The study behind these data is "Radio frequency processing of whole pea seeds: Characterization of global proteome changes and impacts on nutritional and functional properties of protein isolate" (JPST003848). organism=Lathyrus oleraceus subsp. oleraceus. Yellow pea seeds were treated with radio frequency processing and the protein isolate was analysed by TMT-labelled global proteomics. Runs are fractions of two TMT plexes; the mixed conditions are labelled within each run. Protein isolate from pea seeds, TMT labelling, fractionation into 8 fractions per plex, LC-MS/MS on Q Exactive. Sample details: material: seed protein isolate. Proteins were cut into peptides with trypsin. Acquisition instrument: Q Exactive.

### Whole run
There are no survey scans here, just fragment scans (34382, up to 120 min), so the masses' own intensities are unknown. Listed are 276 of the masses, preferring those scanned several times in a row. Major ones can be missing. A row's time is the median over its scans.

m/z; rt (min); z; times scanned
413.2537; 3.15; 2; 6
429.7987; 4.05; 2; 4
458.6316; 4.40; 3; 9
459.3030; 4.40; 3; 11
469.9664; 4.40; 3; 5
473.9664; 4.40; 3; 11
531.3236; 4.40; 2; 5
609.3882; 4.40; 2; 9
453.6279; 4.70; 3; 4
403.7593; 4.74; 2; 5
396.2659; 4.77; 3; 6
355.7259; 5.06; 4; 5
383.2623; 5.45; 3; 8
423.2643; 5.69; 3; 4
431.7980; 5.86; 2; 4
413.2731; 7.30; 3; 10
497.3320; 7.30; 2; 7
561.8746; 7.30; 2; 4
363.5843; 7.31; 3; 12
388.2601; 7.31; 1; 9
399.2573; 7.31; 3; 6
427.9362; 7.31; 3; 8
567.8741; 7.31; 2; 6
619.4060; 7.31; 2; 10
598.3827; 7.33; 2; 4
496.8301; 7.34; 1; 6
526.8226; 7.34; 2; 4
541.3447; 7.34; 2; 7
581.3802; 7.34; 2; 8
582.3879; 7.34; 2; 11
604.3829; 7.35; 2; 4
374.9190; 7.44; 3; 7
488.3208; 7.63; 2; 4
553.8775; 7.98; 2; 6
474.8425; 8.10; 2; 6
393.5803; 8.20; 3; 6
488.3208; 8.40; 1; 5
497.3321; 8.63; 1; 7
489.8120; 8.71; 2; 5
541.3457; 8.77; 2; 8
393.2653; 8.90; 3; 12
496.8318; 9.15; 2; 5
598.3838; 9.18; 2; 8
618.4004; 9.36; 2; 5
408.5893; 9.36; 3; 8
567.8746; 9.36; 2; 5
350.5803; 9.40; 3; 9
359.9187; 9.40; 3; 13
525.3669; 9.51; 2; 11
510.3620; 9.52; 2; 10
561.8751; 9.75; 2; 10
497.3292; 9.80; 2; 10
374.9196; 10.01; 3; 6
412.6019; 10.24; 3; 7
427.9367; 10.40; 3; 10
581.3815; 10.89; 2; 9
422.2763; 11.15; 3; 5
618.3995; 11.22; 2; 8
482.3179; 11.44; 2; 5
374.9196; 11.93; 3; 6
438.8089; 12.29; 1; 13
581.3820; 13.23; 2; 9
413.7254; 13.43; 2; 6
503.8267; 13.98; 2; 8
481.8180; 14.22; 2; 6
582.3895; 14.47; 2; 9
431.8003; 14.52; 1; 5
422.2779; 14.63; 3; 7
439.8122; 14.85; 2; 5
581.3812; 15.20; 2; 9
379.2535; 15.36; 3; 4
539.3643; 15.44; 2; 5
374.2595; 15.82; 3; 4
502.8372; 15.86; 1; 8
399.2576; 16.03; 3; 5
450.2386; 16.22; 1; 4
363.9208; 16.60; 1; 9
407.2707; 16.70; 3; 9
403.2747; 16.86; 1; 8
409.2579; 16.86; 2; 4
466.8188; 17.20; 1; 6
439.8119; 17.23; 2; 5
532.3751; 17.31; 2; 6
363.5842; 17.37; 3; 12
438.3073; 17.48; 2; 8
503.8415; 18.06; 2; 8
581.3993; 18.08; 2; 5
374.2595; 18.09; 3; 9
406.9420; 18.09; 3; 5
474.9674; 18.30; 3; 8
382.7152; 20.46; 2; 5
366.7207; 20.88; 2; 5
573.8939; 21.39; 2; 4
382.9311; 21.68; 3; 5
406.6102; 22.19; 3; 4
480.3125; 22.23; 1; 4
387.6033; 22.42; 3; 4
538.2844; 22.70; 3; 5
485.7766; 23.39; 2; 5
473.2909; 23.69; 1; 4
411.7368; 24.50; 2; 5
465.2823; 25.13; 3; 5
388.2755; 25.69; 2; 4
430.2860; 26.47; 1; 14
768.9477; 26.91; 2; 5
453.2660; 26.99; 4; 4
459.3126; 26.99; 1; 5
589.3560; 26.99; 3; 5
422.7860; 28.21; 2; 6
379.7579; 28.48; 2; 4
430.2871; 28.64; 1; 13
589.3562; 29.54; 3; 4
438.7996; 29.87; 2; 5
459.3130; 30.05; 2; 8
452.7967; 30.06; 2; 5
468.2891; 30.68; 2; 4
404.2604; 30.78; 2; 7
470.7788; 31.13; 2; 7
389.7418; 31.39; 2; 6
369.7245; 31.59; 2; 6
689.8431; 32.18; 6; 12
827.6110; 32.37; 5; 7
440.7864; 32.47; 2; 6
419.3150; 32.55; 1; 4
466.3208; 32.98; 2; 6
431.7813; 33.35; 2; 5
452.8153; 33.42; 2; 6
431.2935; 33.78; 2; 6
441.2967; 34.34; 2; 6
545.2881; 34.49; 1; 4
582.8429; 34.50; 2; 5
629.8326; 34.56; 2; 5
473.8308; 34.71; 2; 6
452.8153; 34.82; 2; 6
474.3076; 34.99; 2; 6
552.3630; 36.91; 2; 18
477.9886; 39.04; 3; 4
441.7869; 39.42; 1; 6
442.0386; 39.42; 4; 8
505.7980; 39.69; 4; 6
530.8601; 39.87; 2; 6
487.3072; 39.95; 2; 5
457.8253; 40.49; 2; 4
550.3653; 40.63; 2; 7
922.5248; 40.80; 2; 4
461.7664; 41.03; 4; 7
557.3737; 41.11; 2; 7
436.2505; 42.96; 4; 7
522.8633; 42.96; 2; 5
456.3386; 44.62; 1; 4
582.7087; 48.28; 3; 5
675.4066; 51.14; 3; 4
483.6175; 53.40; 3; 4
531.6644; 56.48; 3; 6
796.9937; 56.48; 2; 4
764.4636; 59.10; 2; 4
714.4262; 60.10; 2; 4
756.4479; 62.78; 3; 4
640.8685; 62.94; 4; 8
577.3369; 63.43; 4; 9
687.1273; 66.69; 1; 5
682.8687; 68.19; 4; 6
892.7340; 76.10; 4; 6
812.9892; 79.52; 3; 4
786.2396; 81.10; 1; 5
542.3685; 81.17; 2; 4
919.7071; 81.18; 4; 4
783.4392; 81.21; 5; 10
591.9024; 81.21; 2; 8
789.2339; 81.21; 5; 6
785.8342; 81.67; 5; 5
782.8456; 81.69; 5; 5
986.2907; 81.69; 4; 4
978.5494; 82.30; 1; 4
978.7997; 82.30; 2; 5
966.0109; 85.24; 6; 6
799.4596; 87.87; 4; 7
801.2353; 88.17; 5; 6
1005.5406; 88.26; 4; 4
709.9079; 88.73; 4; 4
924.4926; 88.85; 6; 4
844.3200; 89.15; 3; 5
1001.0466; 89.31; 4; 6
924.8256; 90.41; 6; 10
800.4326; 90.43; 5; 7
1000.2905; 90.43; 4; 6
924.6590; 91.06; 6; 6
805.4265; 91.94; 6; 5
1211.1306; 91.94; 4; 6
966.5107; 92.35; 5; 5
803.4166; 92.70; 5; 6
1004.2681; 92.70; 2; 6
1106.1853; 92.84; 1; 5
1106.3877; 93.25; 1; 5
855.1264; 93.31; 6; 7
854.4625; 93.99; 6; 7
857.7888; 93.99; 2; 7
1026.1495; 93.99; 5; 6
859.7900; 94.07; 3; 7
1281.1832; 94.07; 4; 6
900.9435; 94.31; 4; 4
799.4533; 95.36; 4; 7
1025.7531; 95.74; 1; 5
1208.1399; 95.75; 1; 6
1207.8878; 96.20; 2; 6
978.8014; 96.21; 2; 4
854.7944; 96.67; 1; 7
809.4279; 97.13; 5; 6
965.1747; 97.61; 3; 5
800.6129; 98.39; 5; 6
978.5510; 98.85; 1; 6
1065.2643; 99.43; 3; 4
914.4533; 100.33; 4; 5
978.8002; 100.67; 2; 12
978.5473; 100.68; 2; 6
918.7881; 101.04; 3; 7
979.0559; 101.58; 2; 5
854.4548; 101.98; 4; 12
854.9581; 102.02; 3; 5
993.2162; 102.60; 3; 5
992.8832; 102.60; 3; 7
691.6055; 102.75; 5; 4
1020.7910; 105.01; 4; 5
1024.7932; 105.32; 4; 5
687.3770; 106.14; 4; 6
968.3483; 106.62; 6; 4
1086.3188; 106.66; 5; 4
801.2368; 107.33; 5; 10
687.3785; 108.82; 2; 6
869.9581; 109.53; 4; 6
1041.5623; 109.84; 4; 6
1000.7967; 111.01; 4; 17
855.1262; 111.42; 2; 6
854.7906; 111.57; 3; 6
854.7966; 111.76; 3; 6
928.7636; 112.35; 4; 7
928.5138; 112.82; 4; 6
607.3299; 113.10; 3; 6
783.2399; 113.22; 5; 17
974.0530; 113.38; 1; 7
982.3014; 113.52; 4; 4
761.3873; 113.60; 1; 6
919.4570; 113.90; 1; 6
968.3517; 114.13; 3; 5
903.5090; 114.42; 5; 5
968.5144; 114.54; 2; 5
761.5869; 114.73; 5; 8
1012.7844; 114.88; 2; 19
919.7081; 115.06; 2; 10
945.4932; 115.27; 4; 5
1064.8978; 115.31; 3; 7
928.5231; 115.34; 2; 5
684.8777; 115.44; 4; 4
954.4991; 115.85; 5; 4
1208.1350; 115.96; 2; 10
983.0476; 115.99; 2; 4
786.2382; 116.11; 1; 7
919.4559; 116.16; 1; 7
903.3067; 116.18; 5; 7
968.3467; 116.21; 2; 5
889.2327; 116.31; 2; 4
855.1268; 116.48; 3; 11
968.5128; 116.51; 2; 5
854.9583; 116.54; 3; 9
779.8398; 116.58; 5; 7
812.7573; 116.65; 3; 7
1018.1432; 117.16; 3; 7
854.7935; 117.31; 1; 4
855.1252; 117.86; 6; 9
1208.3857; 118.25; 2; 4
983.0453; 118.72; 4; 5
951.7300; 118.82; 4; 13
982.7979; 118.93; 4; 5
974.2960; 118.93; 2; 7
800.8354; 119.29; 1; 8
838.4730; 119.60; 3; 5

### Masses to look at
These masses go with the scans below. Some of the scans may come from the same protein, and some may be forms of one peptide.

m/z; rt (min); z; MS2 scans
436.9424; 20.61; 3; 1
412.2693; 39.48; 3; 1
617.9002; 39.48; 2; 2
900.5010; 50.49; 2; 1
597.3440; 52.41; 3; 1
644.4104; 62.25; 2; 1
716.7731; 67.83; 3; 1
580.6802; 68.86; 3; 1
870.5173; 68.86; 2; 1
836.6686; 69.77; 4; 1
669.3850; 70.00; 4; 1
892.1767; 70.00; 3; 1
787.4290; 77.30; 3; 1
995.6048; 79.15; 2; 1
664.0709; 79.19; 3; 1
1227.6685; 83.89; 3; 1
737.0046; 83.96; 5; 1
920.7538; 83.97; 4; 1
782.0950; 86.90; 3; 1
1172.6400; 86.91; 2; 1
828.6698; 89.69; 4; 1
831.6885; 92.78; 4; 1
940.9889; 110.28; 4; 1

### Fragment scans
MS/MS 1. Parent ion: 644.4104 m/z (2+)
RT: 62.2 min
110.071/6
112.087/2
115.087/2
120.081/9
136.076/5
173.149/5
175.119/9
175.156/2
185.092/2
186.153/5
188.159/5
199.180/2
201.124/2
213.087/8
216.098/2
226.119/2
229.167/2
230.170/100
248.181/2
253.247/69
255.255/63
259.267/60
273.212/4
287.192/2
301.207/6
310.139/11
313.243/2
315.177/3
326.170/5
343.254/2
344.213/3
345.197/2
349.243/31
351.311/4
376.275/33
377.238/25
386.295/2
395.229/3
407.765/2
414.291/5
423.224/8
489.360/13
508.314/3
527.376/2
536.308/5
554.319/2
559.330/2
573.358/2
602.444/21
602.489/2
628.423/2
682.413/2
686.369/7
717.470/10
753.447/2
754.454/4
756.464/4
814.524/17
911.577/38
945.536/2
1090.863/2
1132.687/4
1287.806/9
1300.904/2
Peptide: (tmt)-FPPDLIK(tmt), probability 90%
Source protein: folate gamma-glutamyl hydrolase (KIW84_056597, A0A9D4X0Z7)
Fragment matches: intact tag (230.170), y6 (911.577), y1 (376.275), a1 (349.243), b1 (377.238), y3 (602.444), y5 (814.524), y2 (489.360), int. PPD (310.139), y4 (717.470), immonium F (120.081), p (1287.806), int. PPDL (423.224), b4 (686.369), int. PDL (326.170), int. PPDLI (536.308), y5^2 (407.765)

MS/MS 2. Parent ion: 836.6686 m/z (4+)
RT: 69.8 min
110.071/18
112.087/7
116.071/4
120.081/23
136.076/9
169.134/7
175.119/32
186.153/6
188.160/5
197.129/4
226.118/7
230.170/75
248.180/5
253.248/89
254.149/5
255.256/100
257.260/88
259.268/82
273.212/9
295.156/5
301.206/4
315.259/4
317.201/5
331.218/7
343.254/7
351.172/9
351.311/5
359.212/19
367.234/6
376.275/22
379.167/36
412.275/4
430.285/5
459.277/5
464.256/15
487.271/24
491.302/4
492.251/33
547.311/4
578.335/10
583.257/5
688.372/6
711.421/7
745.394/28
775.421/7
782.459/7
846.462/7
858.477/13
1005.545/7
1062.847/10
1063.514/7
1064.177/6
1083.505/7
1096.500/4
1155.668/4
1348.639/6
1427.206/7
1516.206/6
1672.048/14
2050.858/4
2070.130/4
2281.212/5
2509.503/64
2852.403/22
Peptide: (tmt)-LM(ox)GLDAPVLHALHQMM(ox)DLSDDNSSDK(tmt), probability 45%; alternatively (tmt)-LM(ox)GLDAPVLHALHQM(ox)MDLSDDNSSDK(tmt), probability 45%
Localization is not certain.
Source protein: SHSP domain-containing protein (KIW84_060603, A0A9D4W3E6)
Fragment matches (top candidate): intact tag (230.170), y1 (376.275), immonium H (110.071), y3 (578.335), b5 (775.421), b6 (846.462), b5-CH4SO (711.421), b1 (343.254), b6-CH4SO (782.459), b9 (1155.668), y8 (1096.500), y2 (491.302), b3 (547.311), a1 (315.259)

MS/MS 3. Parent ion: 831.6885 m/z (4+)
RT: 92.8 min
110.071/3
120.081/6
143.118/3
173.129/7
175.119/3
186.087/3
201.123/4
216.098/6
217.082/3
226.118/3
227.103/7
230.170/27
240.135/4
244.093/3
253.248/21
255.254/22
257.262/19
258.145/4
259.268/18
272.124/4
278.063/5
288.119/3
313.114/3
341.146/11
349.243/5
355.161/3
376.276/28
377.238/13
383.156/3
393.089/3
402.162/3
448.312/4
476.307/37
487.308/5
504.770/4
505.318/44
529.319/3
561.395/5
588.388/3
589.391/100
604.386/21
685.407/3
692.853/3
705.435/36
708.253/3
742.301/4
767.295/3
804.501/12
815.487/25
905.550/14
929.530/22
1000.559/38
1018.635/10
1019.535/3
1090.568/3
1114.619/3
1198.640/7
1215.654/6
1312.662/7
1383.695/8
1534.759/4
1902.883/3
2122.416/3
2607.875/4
Peptide: [+229.1629]-FVLPENANTDAVSAVC[+45.9877]QDGVLTVTVEK[+229.1629], probability 90%
Source protein: SHSP domain-containing protein (KIW84_060603, A0A9D4W3E6)
Fragment matches: b3 (589.391), y2 (505.318), b7 (1000.559), b2 (476.307), y4 (705.435), y1 (376.276), intact tag (230.170), b5 (815.487), b6 (929.530), y3 (604.386), y6 (905.550), b1 (377.238), y5 (804.501), int. PEN (341.146), y7 (1018.635), b10-H2O (1312.662), b9-NH3 (1198.640), int. TV-CO (173.129), int. PE (227.103), b9 (1215.654), int. NT (216.098), immonium F (120.081), int. C[+45.9877]Q (278.063), a3 (561.395), y2-H2O (487.308), a1 (349.243), int. TV (201.123), int. AVS (258.145), a2 (448.312), int. AVS-H2O (240.135), int. DGV (272.124), int. ANTD (402.162), b8 (1114.619), int. EN (244.093), int. C[+45.9877]QD (393.089), int. NA (186.087), int. TD (217.082), int. TDA (288.119)

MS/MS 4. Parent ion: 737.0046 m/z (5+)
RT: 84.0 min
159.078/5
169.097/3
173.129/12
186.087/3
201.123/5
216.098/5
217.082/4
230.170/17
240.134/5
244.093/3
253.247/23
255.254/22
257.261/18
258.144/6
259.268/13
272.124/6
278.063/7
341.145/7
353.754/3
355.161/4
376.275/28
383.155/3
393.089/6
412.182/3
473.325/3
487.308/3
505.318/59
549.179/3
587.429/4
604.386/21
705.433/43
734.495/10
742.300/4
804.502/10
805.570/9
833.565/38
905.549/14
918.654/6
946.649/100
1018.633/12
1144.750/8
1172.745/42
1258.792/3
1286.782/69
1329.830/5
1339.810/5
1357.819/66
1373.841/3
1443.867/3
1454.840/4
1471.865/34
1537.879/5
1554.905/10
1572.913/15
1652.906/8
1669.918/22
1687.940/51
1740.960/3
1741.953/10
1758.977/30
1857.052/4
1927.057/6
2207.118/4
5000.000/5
Against scan 3, this peptide measures about 357.26 Da heavier. Recurring here: scan 3's y1, y2, y3, y4, y5, y6 and y7. Shifted by that mass: scan 3's b1 to 734.495 (b2 here), b2 to 833.565 (b3 here), b3 to 946.649 (b4 here), b5 to 1172.745 (b6 here), b6 to 1286.782 (b7 here).
Peptide: [+229.1629]-K[+229.1629]FVLPENANTDAVSAVC[+45.9877]QDGVLTVTVEK[+229.1629], probability 90%
Source protein: SHSP domain-containing protein (KIW84_060603, A0A9D4W3E6)
Fragment matches: b4 (946.649), b7 (1286.782), b8 (1357.819), y2 (505.318), b11 (1687.940), y4 (705.433), b6 (1172.745), b3 (833.565), b9 (1471.865), b12 (1758.977), y1 (376.275), b11-H2O (1669.918), y3 (604.386), intact tag (230.170), b10 (1572.913), y6 (905.549), int. TV-CO (173.129), y7 (1018.633), y5 (804.502), b10-H2O (1554.905), b2 (734.495), b12-NH3 (1741.953), a3 (805.570), a6 (1144.750), int. C[+45.9877]Q (278.063), int. PEN (341.145), a4 (918.654), int. C[+45.9877]QD (393.089), b14-H2O (1927.057), int. AVS (258.144), int. DGV (272.124), int. TV (201.123), int. NT (216.098), a8 (1329.830), int. AVS-H2O (240.134), b8-H2O (1339.810), int. SA (159.078), b9-NH3 (1454.840), b1 (587.429), int. TD (217.082), a7 (1258.792), int. PENA (412.182), y2-H2O (487.308), b12-H2O (1740.960), int. EN (244.093), int. NA (186.087), a9 (1443.867)

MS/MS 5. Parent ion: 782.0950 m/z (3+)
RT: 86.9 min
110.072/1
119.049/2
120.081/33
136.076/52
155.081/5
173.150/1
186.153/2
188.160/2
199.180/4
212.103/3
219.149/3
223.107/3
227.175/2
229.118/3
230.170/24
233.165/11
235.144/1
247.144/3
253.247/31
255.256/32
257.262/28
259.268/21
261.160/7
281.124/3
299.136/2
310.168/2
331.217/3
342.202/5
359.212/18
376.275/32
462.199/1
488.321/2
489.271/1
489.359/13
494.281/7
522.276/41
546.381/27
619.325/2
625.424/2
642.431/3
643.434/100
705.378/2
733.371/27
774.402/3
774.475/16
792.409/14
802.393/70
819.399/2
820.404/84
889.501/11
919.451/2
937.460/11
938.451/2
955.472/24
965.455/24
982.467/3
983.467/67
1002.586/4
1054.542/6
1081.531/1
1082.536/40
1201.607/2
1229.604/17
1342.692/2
Peptide: (tmt)-EYPNSYVFLIDMPGLK(tmt), probability 99%
Source protein: SHSP domain-containing protein (KIW84_060603, A0A9D4W3E6)
Fragment matches: y4 (643.434), b5 (820.404), b5-H2O (802.393), b6 (983.467), immonium Y (136.076), b2 (522.276), b7 (1082.536), immonium F (120.081), y1 (376.275), b4 (733.371), y3 (546.381), intact tag (230.170), a6 (955.472), b6-H2O (965.455), b1 (359.212), b8 (1229.604), y5 (774.475), a5 (792.409), y2 (489.359), int. FL-CO (233.165), y6 (889.501), a2 (494.281), int. FL (261.160), a7 (1054.542), int. LID (342.202), int. PG (155.081), y7 (1002.586), int. LI-CO (199.180), int. VF-CO (219.149), a1 (331.217), int. VF (247.144), int. PN (212.103), int. PNS-H2O (281.124), int. ID (229.118), int. LI (227.175), b3 (619.325), a4 (705.378), a8 (1201.607), int. PNS (299.136), b9 (1342.692), y4-H2O (625.424), int. FLID (489.271), int. YPNS (462.199)

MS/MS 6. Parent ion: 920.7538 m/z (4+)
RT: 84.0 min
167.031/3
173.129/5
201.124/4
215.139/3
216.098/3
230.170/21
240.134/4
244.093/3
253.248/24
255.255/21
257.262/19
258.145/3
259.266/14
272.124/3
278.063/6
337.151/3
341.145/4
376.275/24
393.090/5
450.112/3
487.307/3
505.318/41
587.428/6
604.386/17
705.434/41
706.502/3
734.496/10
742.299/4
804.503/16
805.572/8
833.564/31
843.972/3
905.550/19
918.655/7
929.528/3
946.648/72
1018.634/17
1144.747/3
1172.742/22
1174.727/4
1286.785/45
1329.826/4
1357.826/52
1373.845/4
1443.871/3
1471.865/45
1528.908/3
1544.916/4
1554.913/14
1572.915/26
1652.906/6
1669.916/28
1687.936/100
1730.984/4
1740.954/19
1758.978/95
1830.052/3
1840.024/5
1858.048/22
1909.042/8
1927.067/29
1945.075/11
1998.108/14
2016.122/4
Peptide: [+229.1629]-K[+229.1629]FVLPENANTDAVSAVC[+45.9877]QDGVLSVNVEK[+229.1629], probability 90%
Source protein: a variant or close relative of SHSP domain-containing protein (KIW84_060603, A0A9D4W3E6)
Fragment matches: b11 (1687.936), b12 (1758.978), b4 (946.648), b8 (1357.826), b7 (1286.785), b9 (1471.865), y2 (505.318), b3 (833.564), b14-H2O (1927.067), b11-H2O (1669.916), b10 (1572.915), y1 (376.275), b6 (1172.742), b13 (1858.048), intact tag (230.170), b12-H2O (1740.954), y3 (604.386), b15-H2O (1998.108), b10-H2O (1554.913), b14 (1945.075), b2 (734.496), a3 (805.572), a4 (918.655), b1 (587.428), int. C[+45.9877]Q (278.063), int. C[+45.9877]QD (393.090), int. LS-CO (173.129), b13-H2O (1840.024), int. AVS-H2O (240.134), a12 (1730.984), b15 (2016.122), int. PEN (341.145), a8 (1329.826), a10 (1544.916), int. LS (201.124), a6 (1144.747), a2 (706.502), int. AVS (258.145), a9 (1443.871), int. EN (244.093), y2-H2O (487.307), a13 (1830.052), int. DGV (272.124), int. C[+45.9877]QDG (450.112), b13^2 (929.528), int. NT (216.098)

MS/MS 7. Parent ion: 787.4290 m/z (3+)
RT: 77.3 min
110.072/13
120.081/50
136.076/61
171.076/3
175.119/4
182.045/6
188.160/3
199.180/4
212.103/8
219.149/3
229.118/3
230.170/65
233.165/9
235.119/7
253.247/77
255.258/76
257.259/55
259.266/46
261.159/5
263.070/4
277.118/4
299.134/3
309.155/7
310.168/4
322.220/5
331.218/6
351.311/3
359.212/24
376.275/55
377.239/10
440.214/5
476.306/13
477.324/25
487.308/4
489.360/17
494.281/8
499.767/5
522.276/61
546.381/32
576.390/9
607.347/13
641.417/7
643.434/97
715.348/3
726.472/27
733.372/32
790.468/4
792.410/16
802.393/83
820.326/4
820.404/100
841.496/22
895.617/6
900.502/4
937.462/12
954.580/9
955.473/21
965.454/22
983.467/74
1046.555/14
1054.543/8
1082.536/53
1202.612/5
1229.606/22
Relative to scan 5, the neutral mass is about 16.00 Da heavier. The peaks in common include that scan's b5, b6, b7, b8, y1, y2, y3 and y4. Shifted by that mass: that scan's y5 to 790.468.
Peptide: (tmt)-EYPNSYVFLIDM(ox)PGLK(tmt), probability 99%
Source protein: SHSP domain-containing protein (KIW84_060603, A0A9D4W3E6)
Fragment matches: b5 (820.404), y4 (643.434), b5-H2O (802.393), b6 (983.467), intact tag (230.170), immonium Y (136.076), b2 (522.276), y1 (376.275), b7 (1082.536), immonium F (120.081), b4 (733.372), y3 (546.381), y5-CH4SO (726.472), b1 (359.212), b6-H2O (965.454), y6-CH4SO (841.496), b8 (1229.606), a6 (955.473), y2 (489.360), a5 (792.410), y7-CH4SO (954.580), int. FL-CO (233.165), a7 (1054.543), a2 (494.281), int. PN (212.103), a1 (331.218), int. FL (261.159), y4^2 (322.220), int. DM(ox) (263.070), y5 (790.468), int. PNS (299.134), int. ID (229.118)

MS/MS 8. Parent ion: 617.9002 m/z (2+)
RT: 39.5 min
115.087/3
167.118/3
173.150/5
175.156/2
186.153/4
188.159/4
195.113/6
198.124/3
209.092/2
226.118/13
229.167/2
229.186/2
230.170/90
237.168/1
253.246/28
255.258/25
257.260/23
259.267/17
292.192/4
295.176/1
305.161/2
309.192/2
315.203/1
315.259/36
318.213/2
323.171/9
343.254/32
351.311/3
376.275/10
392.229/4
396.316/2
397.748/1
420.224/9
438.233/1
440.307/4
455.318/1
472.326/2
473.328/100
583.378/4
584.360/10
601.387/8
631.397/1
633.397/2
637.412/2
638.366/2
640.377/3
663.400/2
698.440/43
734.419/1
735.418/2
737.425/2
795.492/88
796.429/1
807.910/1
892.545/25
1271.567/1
Peptide: (tmt)-LPPPQPK(tmt), probability 99%
Source protein: SHSP domain-containing protein (KIW84_060603, A0A9D4W3E6)
Fragment matches: y2 (473.328), intact tag (230.170), y5 (795.492), y4 (698.440), a1 (315.259), b1 (343.254), y6 (892.545), int. PQ (226.118), y1 (376.275), y3-NH3 (584.360), int. PPQ (323.171), int. PPPQ (420.224), y3 (601.387), int. PP (195.113), b2 (440.307), y3-H2O (583.378), int. PP-CO (167.118), int. PQ-CO (198.124), y2-H2O (455.318)

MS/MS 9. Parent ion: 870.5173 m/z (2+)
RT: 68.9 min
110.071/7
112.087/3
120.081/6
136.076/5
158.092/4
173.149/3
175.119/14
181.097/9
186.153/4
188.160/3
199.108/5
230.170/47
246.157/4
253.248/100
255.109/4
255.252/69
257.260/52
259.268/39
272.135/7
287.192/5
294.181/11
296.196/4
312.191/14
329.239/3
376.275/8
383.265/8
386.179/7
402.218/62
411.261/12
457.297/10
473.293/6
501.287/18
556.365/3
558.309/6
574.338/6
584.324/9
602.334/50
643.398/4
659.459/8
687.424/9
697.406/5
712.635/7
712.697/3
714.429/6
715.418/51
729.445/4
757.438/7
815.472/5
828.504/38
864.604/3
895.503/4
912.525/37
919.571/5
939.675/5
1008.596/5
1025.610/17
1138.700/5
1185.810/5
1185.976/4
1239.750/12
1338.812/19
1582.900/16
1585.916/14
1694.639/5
Peptide: (tmt)-GDVTILPTLVVNNR, probability 99%
Source protein: Vacuolar-sorting receptor 1 (BP80, P93484)
Fragment matches: b2 (402.218), b5 (715.418), b4 (602.334), intact tag (230.170), b6 (828.504), y8 (912.525), y12 (1338.812), b3 (501.287), y9 (1025.610), int. LPT (312.191), y1 (175.119), y11 (1239.750), int. PTLV (411.261), int. LPT-H2O (294.181), a5 (687.424), b4-H2O (584.324), int. PT-H2O (181.097), y3-NH3 (386.179), y2-NH3 (272.135), y6 (714.429), a4 (574.338), a3 (473.293), y10 (1138.700), b5-H2O (697.406), int. PT (199.108), b1 (287.192), b8-H2O (1008.596), y7 (815.472), y1-NH3 (158.092), y8-NH3 (895.503), immonium R-NH3 (112.087)

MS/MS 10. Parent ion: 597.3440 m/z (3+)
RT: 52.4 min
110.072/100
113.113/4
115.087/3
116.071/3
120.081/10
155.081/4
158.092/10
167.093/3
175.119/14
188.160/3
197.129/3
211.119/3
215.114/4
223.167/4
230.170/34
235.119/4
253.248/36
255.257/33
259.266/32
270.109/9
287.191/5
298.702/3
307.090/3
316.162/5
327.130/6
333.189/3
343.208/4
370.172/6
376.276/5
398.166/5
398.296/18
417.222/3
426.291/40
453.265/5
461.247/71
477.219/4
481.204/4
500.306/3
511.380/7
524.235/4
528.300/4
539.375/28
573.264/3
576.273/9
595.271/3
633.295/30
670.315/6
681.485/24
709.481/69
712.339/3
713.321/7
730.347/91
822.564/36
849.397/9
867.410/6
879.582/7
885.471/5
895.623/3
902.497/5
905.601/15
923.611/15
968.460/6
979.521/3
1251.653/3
Peptide: (tmt)-PVIGILTHPGDGATGR, probability 99%
Source protein: folate gamma-glutamyl hydrolase (KIW84_056597, A0A9D4X0Z7)
Fragment matches: immonium H (110.072), y8 (730.347), y5 (461.247), b5 (709.481), b2 (426.291), b6 (822.564), intact tag (230.170), y7 (633.295), b3 (539.375), a5 (681.485), a2 (398.296), b7 (923.611), b7-H2O (905.601), y1 (175.119), y1-NH3 (158.092), int. PGD (270.109), y9-H2O (849.397), y6 (576.273), y8-NH3 (713.321), a3 (511.380), y10 (968.460), y9 (867.410), int. PGDG (327.130), y3-NH3 (316.162), int. PGDGA (398.166), int. HP (235.119), y2-NH3 (215.114), int. PG (155.081), y3 (333.189), y8-H2O (712.339), y13 (1251.653), a7 (895.623)

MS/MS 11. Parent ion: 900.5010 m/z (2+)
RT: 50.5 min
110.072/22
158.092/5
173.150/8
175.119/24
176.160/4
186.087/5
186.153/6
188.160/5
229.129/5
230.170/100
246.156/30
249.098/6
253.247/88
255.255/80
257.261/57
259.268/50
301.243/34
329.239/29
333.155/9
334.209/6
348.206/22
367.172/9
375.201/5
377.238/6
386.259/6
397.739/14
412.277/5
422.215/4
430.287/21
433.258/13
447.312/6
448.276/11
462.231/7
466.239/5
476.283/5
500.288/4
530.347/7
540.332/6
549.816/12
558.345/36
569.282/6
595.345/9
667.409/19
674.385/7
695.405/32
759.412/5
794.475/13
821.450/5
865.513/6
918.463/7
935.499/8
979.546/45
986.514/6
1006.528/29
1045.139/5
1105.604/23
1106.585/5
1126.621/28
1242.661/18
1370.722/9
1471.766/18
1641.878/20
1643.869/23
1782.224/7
Peptide: (tmt)-VTQHVANFLVSEAR, probability 99%
Source protein: folate gamma-glutamyl hydrolase (KIW84_056597, A0A9D4X0Z7)
Fragment matches: intact tag (230.170), b7 (979.546), b3 (558.345), a1 (301.243), b4 (695.405), y2 (246.156), y9 (1006.528), b1 (329.239), b8 (1126.621), y1 (175.119), y10 (1105.604), immonium H (110.072), b2 (430.287), a4 (667.409), y13 (1471.766), y11 (1242.661), b5 (794.475), int. ANF (333.155), y12 (1370.722), int. TQH (367.172), y8 (935.499), y6 (674.385), y4 (462.231), y8-NH3 (918.463), a3 (530.347), b3-H2O (540.332), b6 (865.513), int. AN (186.087), y2-NH3 (229.129), y1-NH3 (158.092), y7 (821.450), b2-H2O (412.277), int. TQHV (466.239), y3 (375.201), int. HVAN (422.215)

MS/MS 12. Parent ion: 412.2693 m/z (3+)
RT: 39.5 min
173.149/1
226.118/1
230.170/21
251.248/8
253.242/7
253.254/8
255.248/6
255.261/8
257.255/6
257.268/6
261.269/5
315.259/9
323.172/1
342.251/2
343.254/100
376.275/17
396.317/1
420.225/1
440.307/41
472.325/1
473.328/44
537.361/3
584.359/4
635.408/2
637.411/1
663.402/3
Same neutral mass as scan 8, in a different charge state and at about the same time. The peaks in common include scan 8's b1, b2, y1 and y2.
Peptide: (tmt)-LPPPQPK(tmt), probability 98%
Source protein: SHSP domain-containing protein (KIW84_060603, A0A9D4W3E6)
Fragment matches: b1 (343.254), y2 (473.328), b2 (440.307), intact tag (230.170), y1 (376.275), a1 (315.259), y3-NH3 (584.359), b3 (537.361), int. PPQ (323.172), int. PQ (226.118), int. PPPQ (420.225)

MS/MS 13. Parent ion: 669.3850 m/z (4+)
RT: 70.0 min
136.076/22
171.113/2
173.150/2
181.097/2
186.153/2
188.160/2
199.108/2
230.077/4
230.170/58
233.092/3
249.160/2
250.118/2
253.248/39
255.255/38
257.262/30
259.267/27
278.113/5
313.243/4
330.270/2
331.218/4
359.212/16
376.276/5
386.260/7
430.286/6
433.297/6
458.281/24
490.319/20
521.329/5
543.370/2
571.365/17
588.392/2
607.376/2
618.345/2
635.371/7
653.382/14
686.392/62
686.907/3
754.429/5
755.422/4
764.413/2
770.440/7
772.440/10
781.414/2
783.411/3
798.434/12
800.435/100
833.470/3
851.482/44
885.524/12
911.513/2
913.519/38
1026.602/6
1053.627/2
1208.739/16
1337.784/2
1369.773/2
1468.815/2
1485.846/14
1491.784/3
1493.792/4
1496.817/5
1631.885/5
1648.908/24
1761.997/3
Peptide: (tmt)-EVLDNLIYNYK(tmt)PTYGGK(tmt), probability 99%
Source protein: folate gamma-glutamyl hydrolase (KIW84_056597, A0A9D4X0Z7)
Fragment matches: b5 (800.435), b4 (686.392), intact tag (230.170), y6 (851.482), b6 (913.519), b2 (458.281), y10 (1648.908), immonium Y (136.076), y3 (490.319), b3 (571.365), b1 (359.212), y7 (1208.739), y4 (653.382), y9 (1485.846), int. YNYK(tmt) (798.434), a6 (885.524), a5 (772.440), y4-H2O (635.371), b7 (1026.602), a2 (430.286), y2 (433.297), y5 (754.429), y1 (376.276), int. YN (278.113), int. YK(tmt) (521.329), y10-NH3 (1631.885), a1 (331.218), int. DN (230.077), y6-H2O (833.470), b5-NH3 (783.411), y11 (1761.997), int. PT-CO (171.113), y9-NH3 (1468.815), int. PT (199.108), int. PT-H2O (181.097), a3 (543.370), int. YN-CO (250.118)

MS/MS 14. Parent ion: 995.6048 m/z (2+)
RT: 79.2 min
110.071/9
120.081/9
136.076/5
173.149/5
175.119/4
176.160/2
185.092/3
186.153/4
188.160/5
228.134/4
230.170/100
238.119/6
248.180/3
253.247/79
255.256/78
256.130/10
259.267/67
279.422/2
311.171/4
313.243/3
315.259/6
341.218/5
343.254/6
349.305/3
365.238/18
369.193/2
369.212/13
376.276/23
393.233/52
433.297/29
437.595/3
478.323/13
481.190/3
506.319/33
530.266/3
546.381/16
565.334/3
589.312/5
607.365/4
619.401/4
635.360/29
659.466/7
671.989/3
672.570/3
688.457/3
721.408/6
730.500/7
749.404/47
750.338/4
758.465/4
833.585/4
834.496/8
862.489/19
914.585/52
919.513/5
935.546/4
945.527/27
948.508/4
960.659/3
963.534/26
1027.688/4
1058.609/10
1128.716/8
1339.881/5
Peptide: (tmt)-YIENITIPSALIGK(tmt), probability 99%
Source protein: Vacuolar-sorting receptor 1 (BP80, P93484)
Fragment matches: intact tag (230.170), b1 (393.233), y7 (914.585), b4 (749.404), b2 (506.319), b3 (635.360), y2 (433.297), b6-H2O (945.527), b6 (963.534), y1 (376.276), b5 (862.489), a1 (365.238), y3 (546.381), a2 (478.323), int. IPSA (369.212), int. PSA (256.130), b7-H2O (1058.609), a5 (834.496), y9 (1128.716), y4 (659.466), y5 (730.500), int. PSA-H2O (238.119), a4 (721.408), immonium Y (136.076), a6 (935.546), int. NI (228.134), a3 (607.365), int. PS (185.092)

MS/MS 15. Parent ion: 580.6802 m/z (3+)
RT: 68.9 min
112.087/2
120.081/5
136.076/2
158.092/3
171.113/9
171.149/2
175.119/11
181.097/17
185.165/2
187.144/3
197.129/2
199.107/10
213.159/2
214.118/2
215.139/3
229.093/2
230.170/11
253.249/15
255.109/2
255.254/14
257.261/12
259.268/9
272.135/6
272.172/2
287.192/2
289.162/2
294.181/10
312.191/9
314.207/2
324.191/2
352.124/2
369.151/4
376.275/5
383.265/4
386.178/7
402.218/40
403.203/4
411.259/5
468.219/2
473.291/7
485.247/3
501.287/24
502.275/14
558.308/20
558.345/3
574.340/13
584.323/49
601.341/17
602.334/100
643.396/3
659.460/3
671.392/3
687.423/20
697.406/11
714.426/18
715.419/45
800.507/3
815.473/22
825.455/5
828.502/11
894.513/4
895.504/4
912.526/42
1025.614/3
The same neutral mass as scan 9, in a different charge state and at about the same time. Shared peaks include that scan's b4, b5, b6, y1, y6, y7, y8 and y9.
Peptide: (tmt)-GDVTILPTLVVNNR, probability 99%
Source protein: Vacuolar-sorting receptor 1 (BP80, P93484)
Fragment matches: b4 (602.334), b4-H2O (584.323), b5 (715.419), y8 (912.526), b2 (402.218), b3 (501.287), y7 (815.473), a5 (687.423), y6 (714.426), y5 (601.341), int. PT-H2O (181.097), y4 (502.275), a4 (574.340), b6 (828.502), intact tag (230.170), y1 (175.119), b5-H2O (697.406), int. PT (199.107), int. LPT-H2O (294.181), int. LPT (312.191), int. PT-CO (171.113), a3 (473.291), y3-NH3 (386.178), y2-NH3 (272.135), int. PTLV (411.259), y3 (403.203), y8-H2O (894.513), y8-NH3 (895.504), int. TI (215.139), y1-NH3 (158.092), y9 (1025.614), a6 (800.507), int. TI-CO (187.144), y4-NH3 (485.247), y2 (289.162), int. TI-H2O (197.129), int. LV-CO (185.165), immonium R-NH3 (112.087), b1 (287.192), int. LV (213.159), int. VN (214.118), int. VTI (314.207), int. NN (229.093)

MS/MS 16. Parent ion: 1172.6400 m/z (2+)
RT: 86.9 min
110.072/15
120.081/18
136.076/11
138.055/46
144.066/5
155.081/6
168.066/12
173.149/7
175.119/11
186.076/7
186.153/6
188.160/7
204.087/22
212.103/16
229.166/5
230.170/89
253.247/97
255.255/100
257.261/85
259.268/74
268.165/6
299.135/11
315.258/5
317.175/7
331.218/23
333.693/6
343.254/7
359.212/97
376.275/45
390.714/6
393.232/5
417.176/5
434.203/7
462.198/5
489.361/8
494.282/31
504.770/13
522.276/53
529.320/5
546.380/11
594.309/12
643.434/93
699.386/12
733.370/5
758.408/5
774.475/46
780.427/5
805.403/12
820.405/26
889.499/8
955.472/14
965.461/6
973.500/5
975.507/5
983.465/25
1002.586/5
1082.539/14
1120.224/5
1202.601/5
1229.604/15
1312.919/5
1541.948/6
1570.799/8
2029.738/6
The same neutral mass as scan 5, in a different charge state and at about the same time. Recurring here: scan 5's b8, y1, y2, y3, y4, y5, y6 and y7.
Peptide: (tmt)-EYPNSYVFLIDMPGLK(tmt), probability 99%
Source protein: SHSP domain-containing protein (KIW84_060603, A0A9D4W3E6)
Fragment matches: b1 (359.212), y4 (643.434), intact tag (230.170), b2 (522.276), y5 (774.475), y1 (376.275), a2 (494.282), b5 (820.405), b6 (983.465), a1 (331.218), immonium F (120.081), int. PN (212.103), b8 (1229.604), a6 (955.472), b7 (1082.539), y3 (546.380), int. PNS (299.135), immonium Y (136.076), b11 (1570.799), y2 (489.361), y6 (889.499), int. PG (155.081), int. PGL (268.165), b6-H2O (965.461), y7 (1002.586), int. YPNS (462.198), b4 (733.370)

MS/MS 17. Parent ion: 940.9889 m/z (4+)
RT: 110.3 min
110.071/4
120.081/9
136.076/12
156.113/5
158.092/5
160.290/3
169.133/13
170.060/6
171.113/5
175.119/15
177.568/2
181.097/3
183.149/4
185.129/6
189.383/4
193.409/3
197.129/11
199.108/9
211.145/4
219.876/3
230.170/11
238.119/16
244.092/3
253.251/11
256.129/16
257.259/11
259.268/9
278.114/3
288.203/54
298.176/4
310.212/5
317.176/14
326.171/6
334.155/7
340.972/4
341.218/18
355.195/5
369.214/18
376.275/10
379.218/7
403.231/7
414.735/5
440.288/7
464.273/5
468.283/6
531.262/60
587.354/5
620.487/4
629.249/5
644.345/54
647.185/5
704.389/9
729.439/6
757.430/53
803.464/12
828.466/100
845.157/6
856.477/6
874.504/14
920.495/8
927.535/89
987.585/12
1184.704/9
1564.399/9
Peptide: not identified

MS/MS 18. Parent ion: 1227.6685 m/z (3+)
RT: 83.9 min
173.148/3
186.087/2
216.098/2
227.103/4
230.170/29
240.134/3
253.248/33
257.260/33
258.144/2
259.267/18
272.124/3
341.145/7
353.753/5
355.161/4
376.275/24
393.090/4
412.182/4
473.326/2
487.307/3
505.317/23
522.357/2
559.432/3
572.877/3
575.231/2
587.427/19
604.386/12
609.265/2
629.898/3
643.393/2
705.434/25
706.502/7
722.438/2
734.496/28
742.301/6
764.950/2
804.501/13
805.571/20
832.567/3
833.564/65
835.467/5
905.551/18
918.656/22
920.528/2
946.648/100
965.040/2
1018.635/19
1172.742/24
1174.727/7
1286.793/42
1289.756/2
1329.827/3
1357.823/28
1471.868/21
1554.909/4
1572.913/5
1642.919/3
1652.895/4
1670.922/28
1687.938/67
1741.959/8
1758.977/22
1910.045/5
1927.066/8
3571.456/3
Same neutral mass as scan 4, in a different charge state and at about the same time. Recurring here: that scan's b12, y1, y2, y3, y4, y5, y6 and y7.
Peptide: [+229.1629]-K[+229.1629]FVLPENANTDAVSAVC[+45.9877]QDGVLTVTVEK[+229.1629], probability 90%
Source protein: SHSP domain-containing protein (KIW84_060603, A0A9D4W3E6)
Fragment matches: b4 (946.648), b11 (1687.938), b3 (833.564), b7 (1286.793), intact tag (230.170), b11-NH3 (1670.922), b8 (1357.823), b2 (734.496), y4 (705.434), b6 (1172.742), y1 (376.275), y2 (505.317), b12 (1758.977), a4 (918.656), b9 (1471.868), a3 (805.571), y7 (1018.635), b1 (587.427), y6 (905.551), y5 (804.501), y3 (604.386), b12-NH3 (1741.959), b14-H2O (1927.066), y9 (1174.727), a2 (706.502), int. PEN (341.145), b11-H2O^2 (835.467), b10 (1572.913), int. C[+45.9877]QD (393.090), b10-H2O (1554.909), int. PENA (412.182), int. PE (227.103), int. DGV (272.124), a8 (1329.827), a1 (559.432), y2-H2O (487.307), int. AVS-H2O (240.134), int. NA (186.087), y10 (1289.756), int. NT (216.098), b5^2 (522.357), int. AVS (258.144), b13-H2O^2 (920.528)

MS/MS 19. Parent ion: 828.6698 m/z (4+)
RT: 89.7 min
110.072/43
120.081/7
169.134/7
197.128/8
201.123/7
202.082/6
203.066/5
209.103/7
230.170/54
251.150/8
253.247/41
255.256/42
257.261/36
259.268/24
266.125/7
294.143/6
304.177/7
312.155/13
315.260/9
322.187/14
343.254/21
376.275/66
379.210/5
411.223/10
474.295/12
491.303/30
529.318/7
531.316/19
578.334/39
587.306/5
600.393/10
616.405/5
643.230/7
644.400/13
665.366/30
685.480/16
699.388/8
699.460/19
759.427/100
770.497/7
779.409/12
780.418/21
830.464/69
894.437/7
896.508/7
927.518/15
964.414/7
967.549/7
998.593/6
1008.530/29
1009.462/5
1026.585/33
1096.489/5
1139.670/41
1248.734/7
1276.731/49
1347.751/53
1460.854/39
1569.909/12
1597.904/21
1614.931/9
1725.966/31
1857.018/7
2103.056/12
Peptide: (tmt)-LMGLDAPVLHALHQMMDLSDDNSSDK(tmt), probability 99%
Source protein: SHSP domain-containing protein (KIW84_060603, A0A9D4W3E6)
Fragment matches: b5 (759.427), b6 (830.464), y1 (376.275), intact tag (230.170), b10 (1276.731), immonium H (110.072), b9 (1139.670), y3 (578.334), b12 (1460.854), b8 (1026.585), b14 (1725.966), y4 (665.366), y2 (491.303), b1 (343.254), b13 (1597.904), b3 (531.316), b7 (927.518), int. LHA (322.187), b4 (644.400), a13 (1569.909), b17 (2103.056), b2 (474.295), y5 (779.409), a1 (315.260), int. LH (251.150), int. PV (197.128), a10 (1248.734), int. HQ (266.125), int. PV-CO (169.134), b15 (1857.018), y6 (894.437), int. LS (201.123), int. HA (209.103), a8 (998.593), int. NS (202.082), a4 (616.405), y7 (1009.462), int. SD (203.066), y8 (1096.489), int. LHQ (379.210)

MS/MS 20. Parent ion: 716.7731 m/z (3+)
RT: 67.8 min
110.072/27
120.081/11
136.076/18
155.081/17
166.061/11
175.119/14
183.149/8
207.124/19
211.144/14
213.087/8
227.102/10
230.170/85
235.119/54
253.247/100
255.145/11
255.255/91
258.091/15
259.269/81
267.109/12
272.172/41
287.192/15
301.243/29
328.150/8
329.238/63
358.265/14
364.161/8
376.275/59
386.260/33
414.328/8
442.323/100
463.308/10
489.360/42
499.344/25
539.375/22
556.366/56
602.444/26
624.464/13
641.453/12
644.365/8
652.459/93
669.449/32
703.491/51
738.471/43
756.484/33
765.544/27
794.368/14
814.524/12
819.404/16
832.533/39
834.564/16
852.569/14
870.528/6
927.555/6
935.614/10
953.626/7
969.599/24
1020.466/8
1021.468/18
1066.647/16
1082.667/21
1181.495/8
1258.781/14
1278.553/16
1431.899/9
Peptide: (tmt)-VIPLISTEPHETLLK(tmt), probability 99%
Source protein: folate gamma-glutamyl hydrolase (KIW84_056597, A0A9D4X0Z7)
Fragment matches: b2 (442.323), b4 (652.459), intact tag (230.170), b1 (329.238), y1 (376.275), int. PH (235.119), y4 (703.491), y2 (489.360), y5 (832.533), a1 (301.243), immonium H (110.072), b5 (765.544), y3 (602.444), y6 (969.599), b3 (539.375), b8 (1082.667), int. PH-CO (207.124), y7 (1066.647), b6-H2O (834.564), int. IP (211.144), y1-H2O (358.265), b6 (852.569), a4 (624.464), int. HE (267.109), y5-H2O (814.524), b7-H2O (935.614), int. EP (227.102), int. EPH (364.161), int. IP-CO (183.149), a2 (414.328), int. TEP (328.150), b7 (953.626)

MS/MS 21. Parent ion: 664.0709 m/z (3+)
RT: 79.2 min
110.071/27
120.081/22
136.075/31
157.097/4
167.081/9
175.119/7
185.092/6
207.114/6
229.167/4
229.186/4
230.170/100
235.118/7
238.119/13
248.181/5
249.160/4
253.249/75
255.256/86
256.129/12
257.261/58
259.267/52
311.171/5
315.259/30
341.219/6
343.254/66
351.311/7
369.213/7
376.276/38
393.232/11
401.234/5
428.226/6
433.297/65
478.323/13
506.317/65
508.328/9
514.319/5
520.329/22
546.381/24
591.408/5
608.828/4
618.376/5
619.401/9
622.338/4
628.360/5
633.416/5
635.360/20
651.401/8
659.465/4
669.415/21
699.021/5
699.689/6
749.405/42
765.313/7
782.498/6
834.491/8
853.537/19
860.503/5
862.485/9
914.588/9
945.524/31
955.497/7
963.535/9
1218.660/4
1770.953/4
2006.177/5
The same neutral mass as scan 14, at another charge and at about the same time. Shared peaks include scan 14's b4, b5, b6, y1, y2, y3, y4 and y7.
Peptide: (tmt)-YIENITIPSALIGK(tmt), probability 99%
Source protein: Vacuolar-sorting receptor 1 (BP80, P93484)
Fragment matches: intact tag (230.170), y2 (433.297), b2 (506.317), b4 (749.405), y1 (376.276), b6-H2O (945.524), immonium Y (136.075), y3 (546.381), y11-H2O^2 (669.415), b3 (635.360), a2 (478.323), int. PSA-H2O (238.119), int. PSA (256.129), b1 (393.232), y7 (914.588), b5 (862.485), b6 (963.535), a5 (834.491), int. IPSA (369.213), y4 (659.465)

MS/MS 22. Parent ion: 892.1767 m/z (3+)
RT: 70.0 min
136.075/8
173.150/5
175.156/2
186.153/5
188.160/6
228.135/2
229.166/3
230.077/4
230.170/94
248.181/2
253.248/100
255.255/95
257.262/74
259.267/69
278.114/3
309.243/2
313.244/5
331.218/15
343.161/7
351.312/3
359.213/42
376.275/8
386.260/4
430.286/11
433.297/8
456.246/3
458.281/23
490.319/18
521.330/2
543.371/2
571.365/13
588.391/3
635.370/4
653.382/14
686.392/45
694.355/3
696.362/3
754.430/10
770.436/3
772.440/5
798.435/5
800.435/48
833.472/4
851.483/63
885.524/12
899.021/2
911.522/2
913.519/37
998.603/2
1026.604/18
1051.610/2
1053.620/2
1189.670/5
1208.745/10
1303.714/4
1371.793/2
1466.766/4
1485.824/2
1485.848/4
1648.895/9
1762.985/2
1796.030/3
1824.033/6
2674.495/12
Same neutral mass as scan 13, in a different charge state and at about the same time. The peaks in common include that scan's y1, y2, y3, y4, y5, y6, y7 and y9.
Peptide: (tmt)-EVLDNLIYNYK(tmt)PTYGGK(tmt), probability 99%
Source protein: folate gamma-glutamyl hydrolase (KIW84_056597, A0A9D4X0Z7)
Fragment matches: intact tag (230.170), y6 (851.483), b5 (800.435), b4 (686.392), b1 (359.213), b6 (913.519), b2 (458.281), b7 (1026.604), y3 (490.319), a1 (331.218), y4 (653.382), b3 (571.365), p (2674.495), a6 (885.524), a2 (430.286), y5 (754.430), y7 (1208.745), immonium Y (136.075), y1 (376.275), y2 (433.297), int. LDN (343.161), b11 (1824.033), a5 (772.440), int. YNYK(tmt) (798.435), b8 (1189.670), y9 (1485.848), b10 (1466.766), int. DN (230.077), b9 (1303.714), y6-H2O (833.472), y4-H2O (635.370), int. YN (278.114), a11 (1796.030), int. LDNL (456.246), a7 (998.603), a3 (543.371), y8 (1371.793), int. NL (228.135), int. YK(tmt) (521.330)

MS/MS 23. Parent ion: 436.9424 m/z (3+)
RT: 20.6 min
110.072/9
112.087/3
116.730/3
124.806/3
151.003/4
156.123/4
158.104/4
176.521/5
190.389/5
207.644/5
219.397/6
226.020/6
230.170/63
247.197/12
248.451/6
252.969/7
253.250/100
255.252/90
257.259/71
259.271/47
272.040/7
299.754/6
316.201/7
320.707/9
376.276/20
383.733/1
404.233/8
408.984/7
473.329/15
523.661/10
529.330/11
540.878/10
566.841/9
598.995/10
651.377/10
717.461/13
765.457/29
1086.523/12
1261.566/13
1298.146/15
Peptide: unassigned

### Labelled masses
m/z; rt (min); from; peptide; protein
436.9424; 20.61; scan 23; not assigned; -
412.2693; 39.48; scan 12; (tmt)-LPPPQPK(tmt); SHSP domain-containing protein (A0A9D4W3E6)
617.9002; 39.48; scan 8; (tmt)-LPPPQPK(tmt); SHSP domain-containing protein (A0A9D4W3E6)
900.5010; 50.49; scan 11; (tmt)-VTQHVANFLVSEAR; folate gamma-glutamyl hydrolase (A0A9D4X0Z7)
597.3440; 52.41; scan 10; (tmt)-PVIGILTHPGDGATGR; folate gamma-glutamyl hydrolase (A0A9D4X0Z7)
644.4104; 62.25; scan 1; (tmt)-FPPDLIK(tmt); folate gamma-glutamyl hydrolase (A0A9D4X0Z7)
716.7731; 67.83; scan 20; (tmt)-VIPLISTEPHETLLK(tmt); folate gamma-glutamyl hydrolase (A0A9D4X0Z7)
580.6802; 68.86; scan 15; (tmt)-GDVTILPTLVVNNR; BP80
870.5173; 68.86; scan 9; (tmt)-GDVTILPTLVVNNR; BP80
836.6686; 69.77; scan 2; (tmt)-LM(ox)GLDAPVLHALHQMM(ox)DLSDDNSSDK(tmt) (site uncertain); SHSP domain-containing protein (A0A9D4W3E6)
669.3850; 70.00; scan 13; (tmt)-EVLDNLIYNYK(tmt)PTYGGK(tmt); folate gamma-glutamyl hydrolase (A0A9D4X0Z7)
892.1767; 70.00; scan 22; (tmt)-EVLDNLIYNYK(tmt)PTYGGK(tmt); folate gamma-glutamyl hydrolase (A0A9D4X0Z7)
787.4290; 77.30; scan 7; (tmt)-EYPNSYVFLIDM(ox)PGLK(tmt); SHSP domain-containing protein (A0A9D4W3E6)
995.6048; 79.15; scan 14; (tmt)-YIENITIPSALIGK(tmt); BP80
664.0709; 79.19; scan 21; (tmt)-YIENITIPSALIGK(tmt); BP80
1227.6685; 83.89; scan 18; [+229.1629]-K[+229.1629]FVLPENANTDAVSAVC[+45.9877]QDGVLTVTVEK[+229.1629]; SHSP domain-containing protein (A0A9D4W3E6)
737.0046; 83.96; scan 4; [+229.1629]-K[+229.1629]FVLPENANTDAVSAVC[+45.9877]QDGVLTVTVEK[+229.1629]; SHSP domain-containing protein (A0A9D4W3E6)
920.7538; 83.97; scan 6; [+229.1629]-K[+229.1629]FVLPENANTDAVSAVC[+45.9877]QDGVLSVNVEK[+229.1629]; a variant or close relative of SHSP domain-containing protein (A0A9D4W3E6)
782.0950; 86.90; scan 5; (tmt)-EYPNSYVFLIDMPGLK(tmt); SHSP domain-containing protein (A0A9D4W3E6)
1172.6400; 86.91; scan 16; (tmt)-EYPNSYVFLIDMPGLK(tmt); SHSP domain-containing protein (A0A9D4W3E6)
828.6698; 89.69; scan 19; (tmt)-LMGLDAPVLHALHQMMDLSDDNSSDK(tmt); SHSP domain-containing protein (A0A9D4W3E6)
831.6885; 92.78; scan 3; [+229.1629]-FVLPENANTDAVSAVC[+45.9877]QDGVLTVTVEK[+229.1629]; SHSP domain-containing protein (A0A9D4W3E6)
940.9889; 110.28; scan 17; not assigned; -

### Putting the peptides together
- Scans 1, 10, 11, 13, 20 and 22: 5 peptides of folate gamma-glutamyl hydrolase (KIW84_056597, A0A9D4X0Z7). These scans cover residues 48-63, 88-102, 194-200, 284-297 and 307-323 of its 335 residues.
- Scans 2, 3, 4, 5, 6, 7, 8, 12, 16, 18 and 19: 6 peptides of SHSP domain-containing protein (KIW84_060603, A0A9D4W3E6) or of its close relatives.
- Scans 9, 14, 15 and 21: 2 peptides of Vacuolar-sorting receptor 1 (BP80, P93484). These scans cover residues 140-153 and 364-377 of its 623 residues.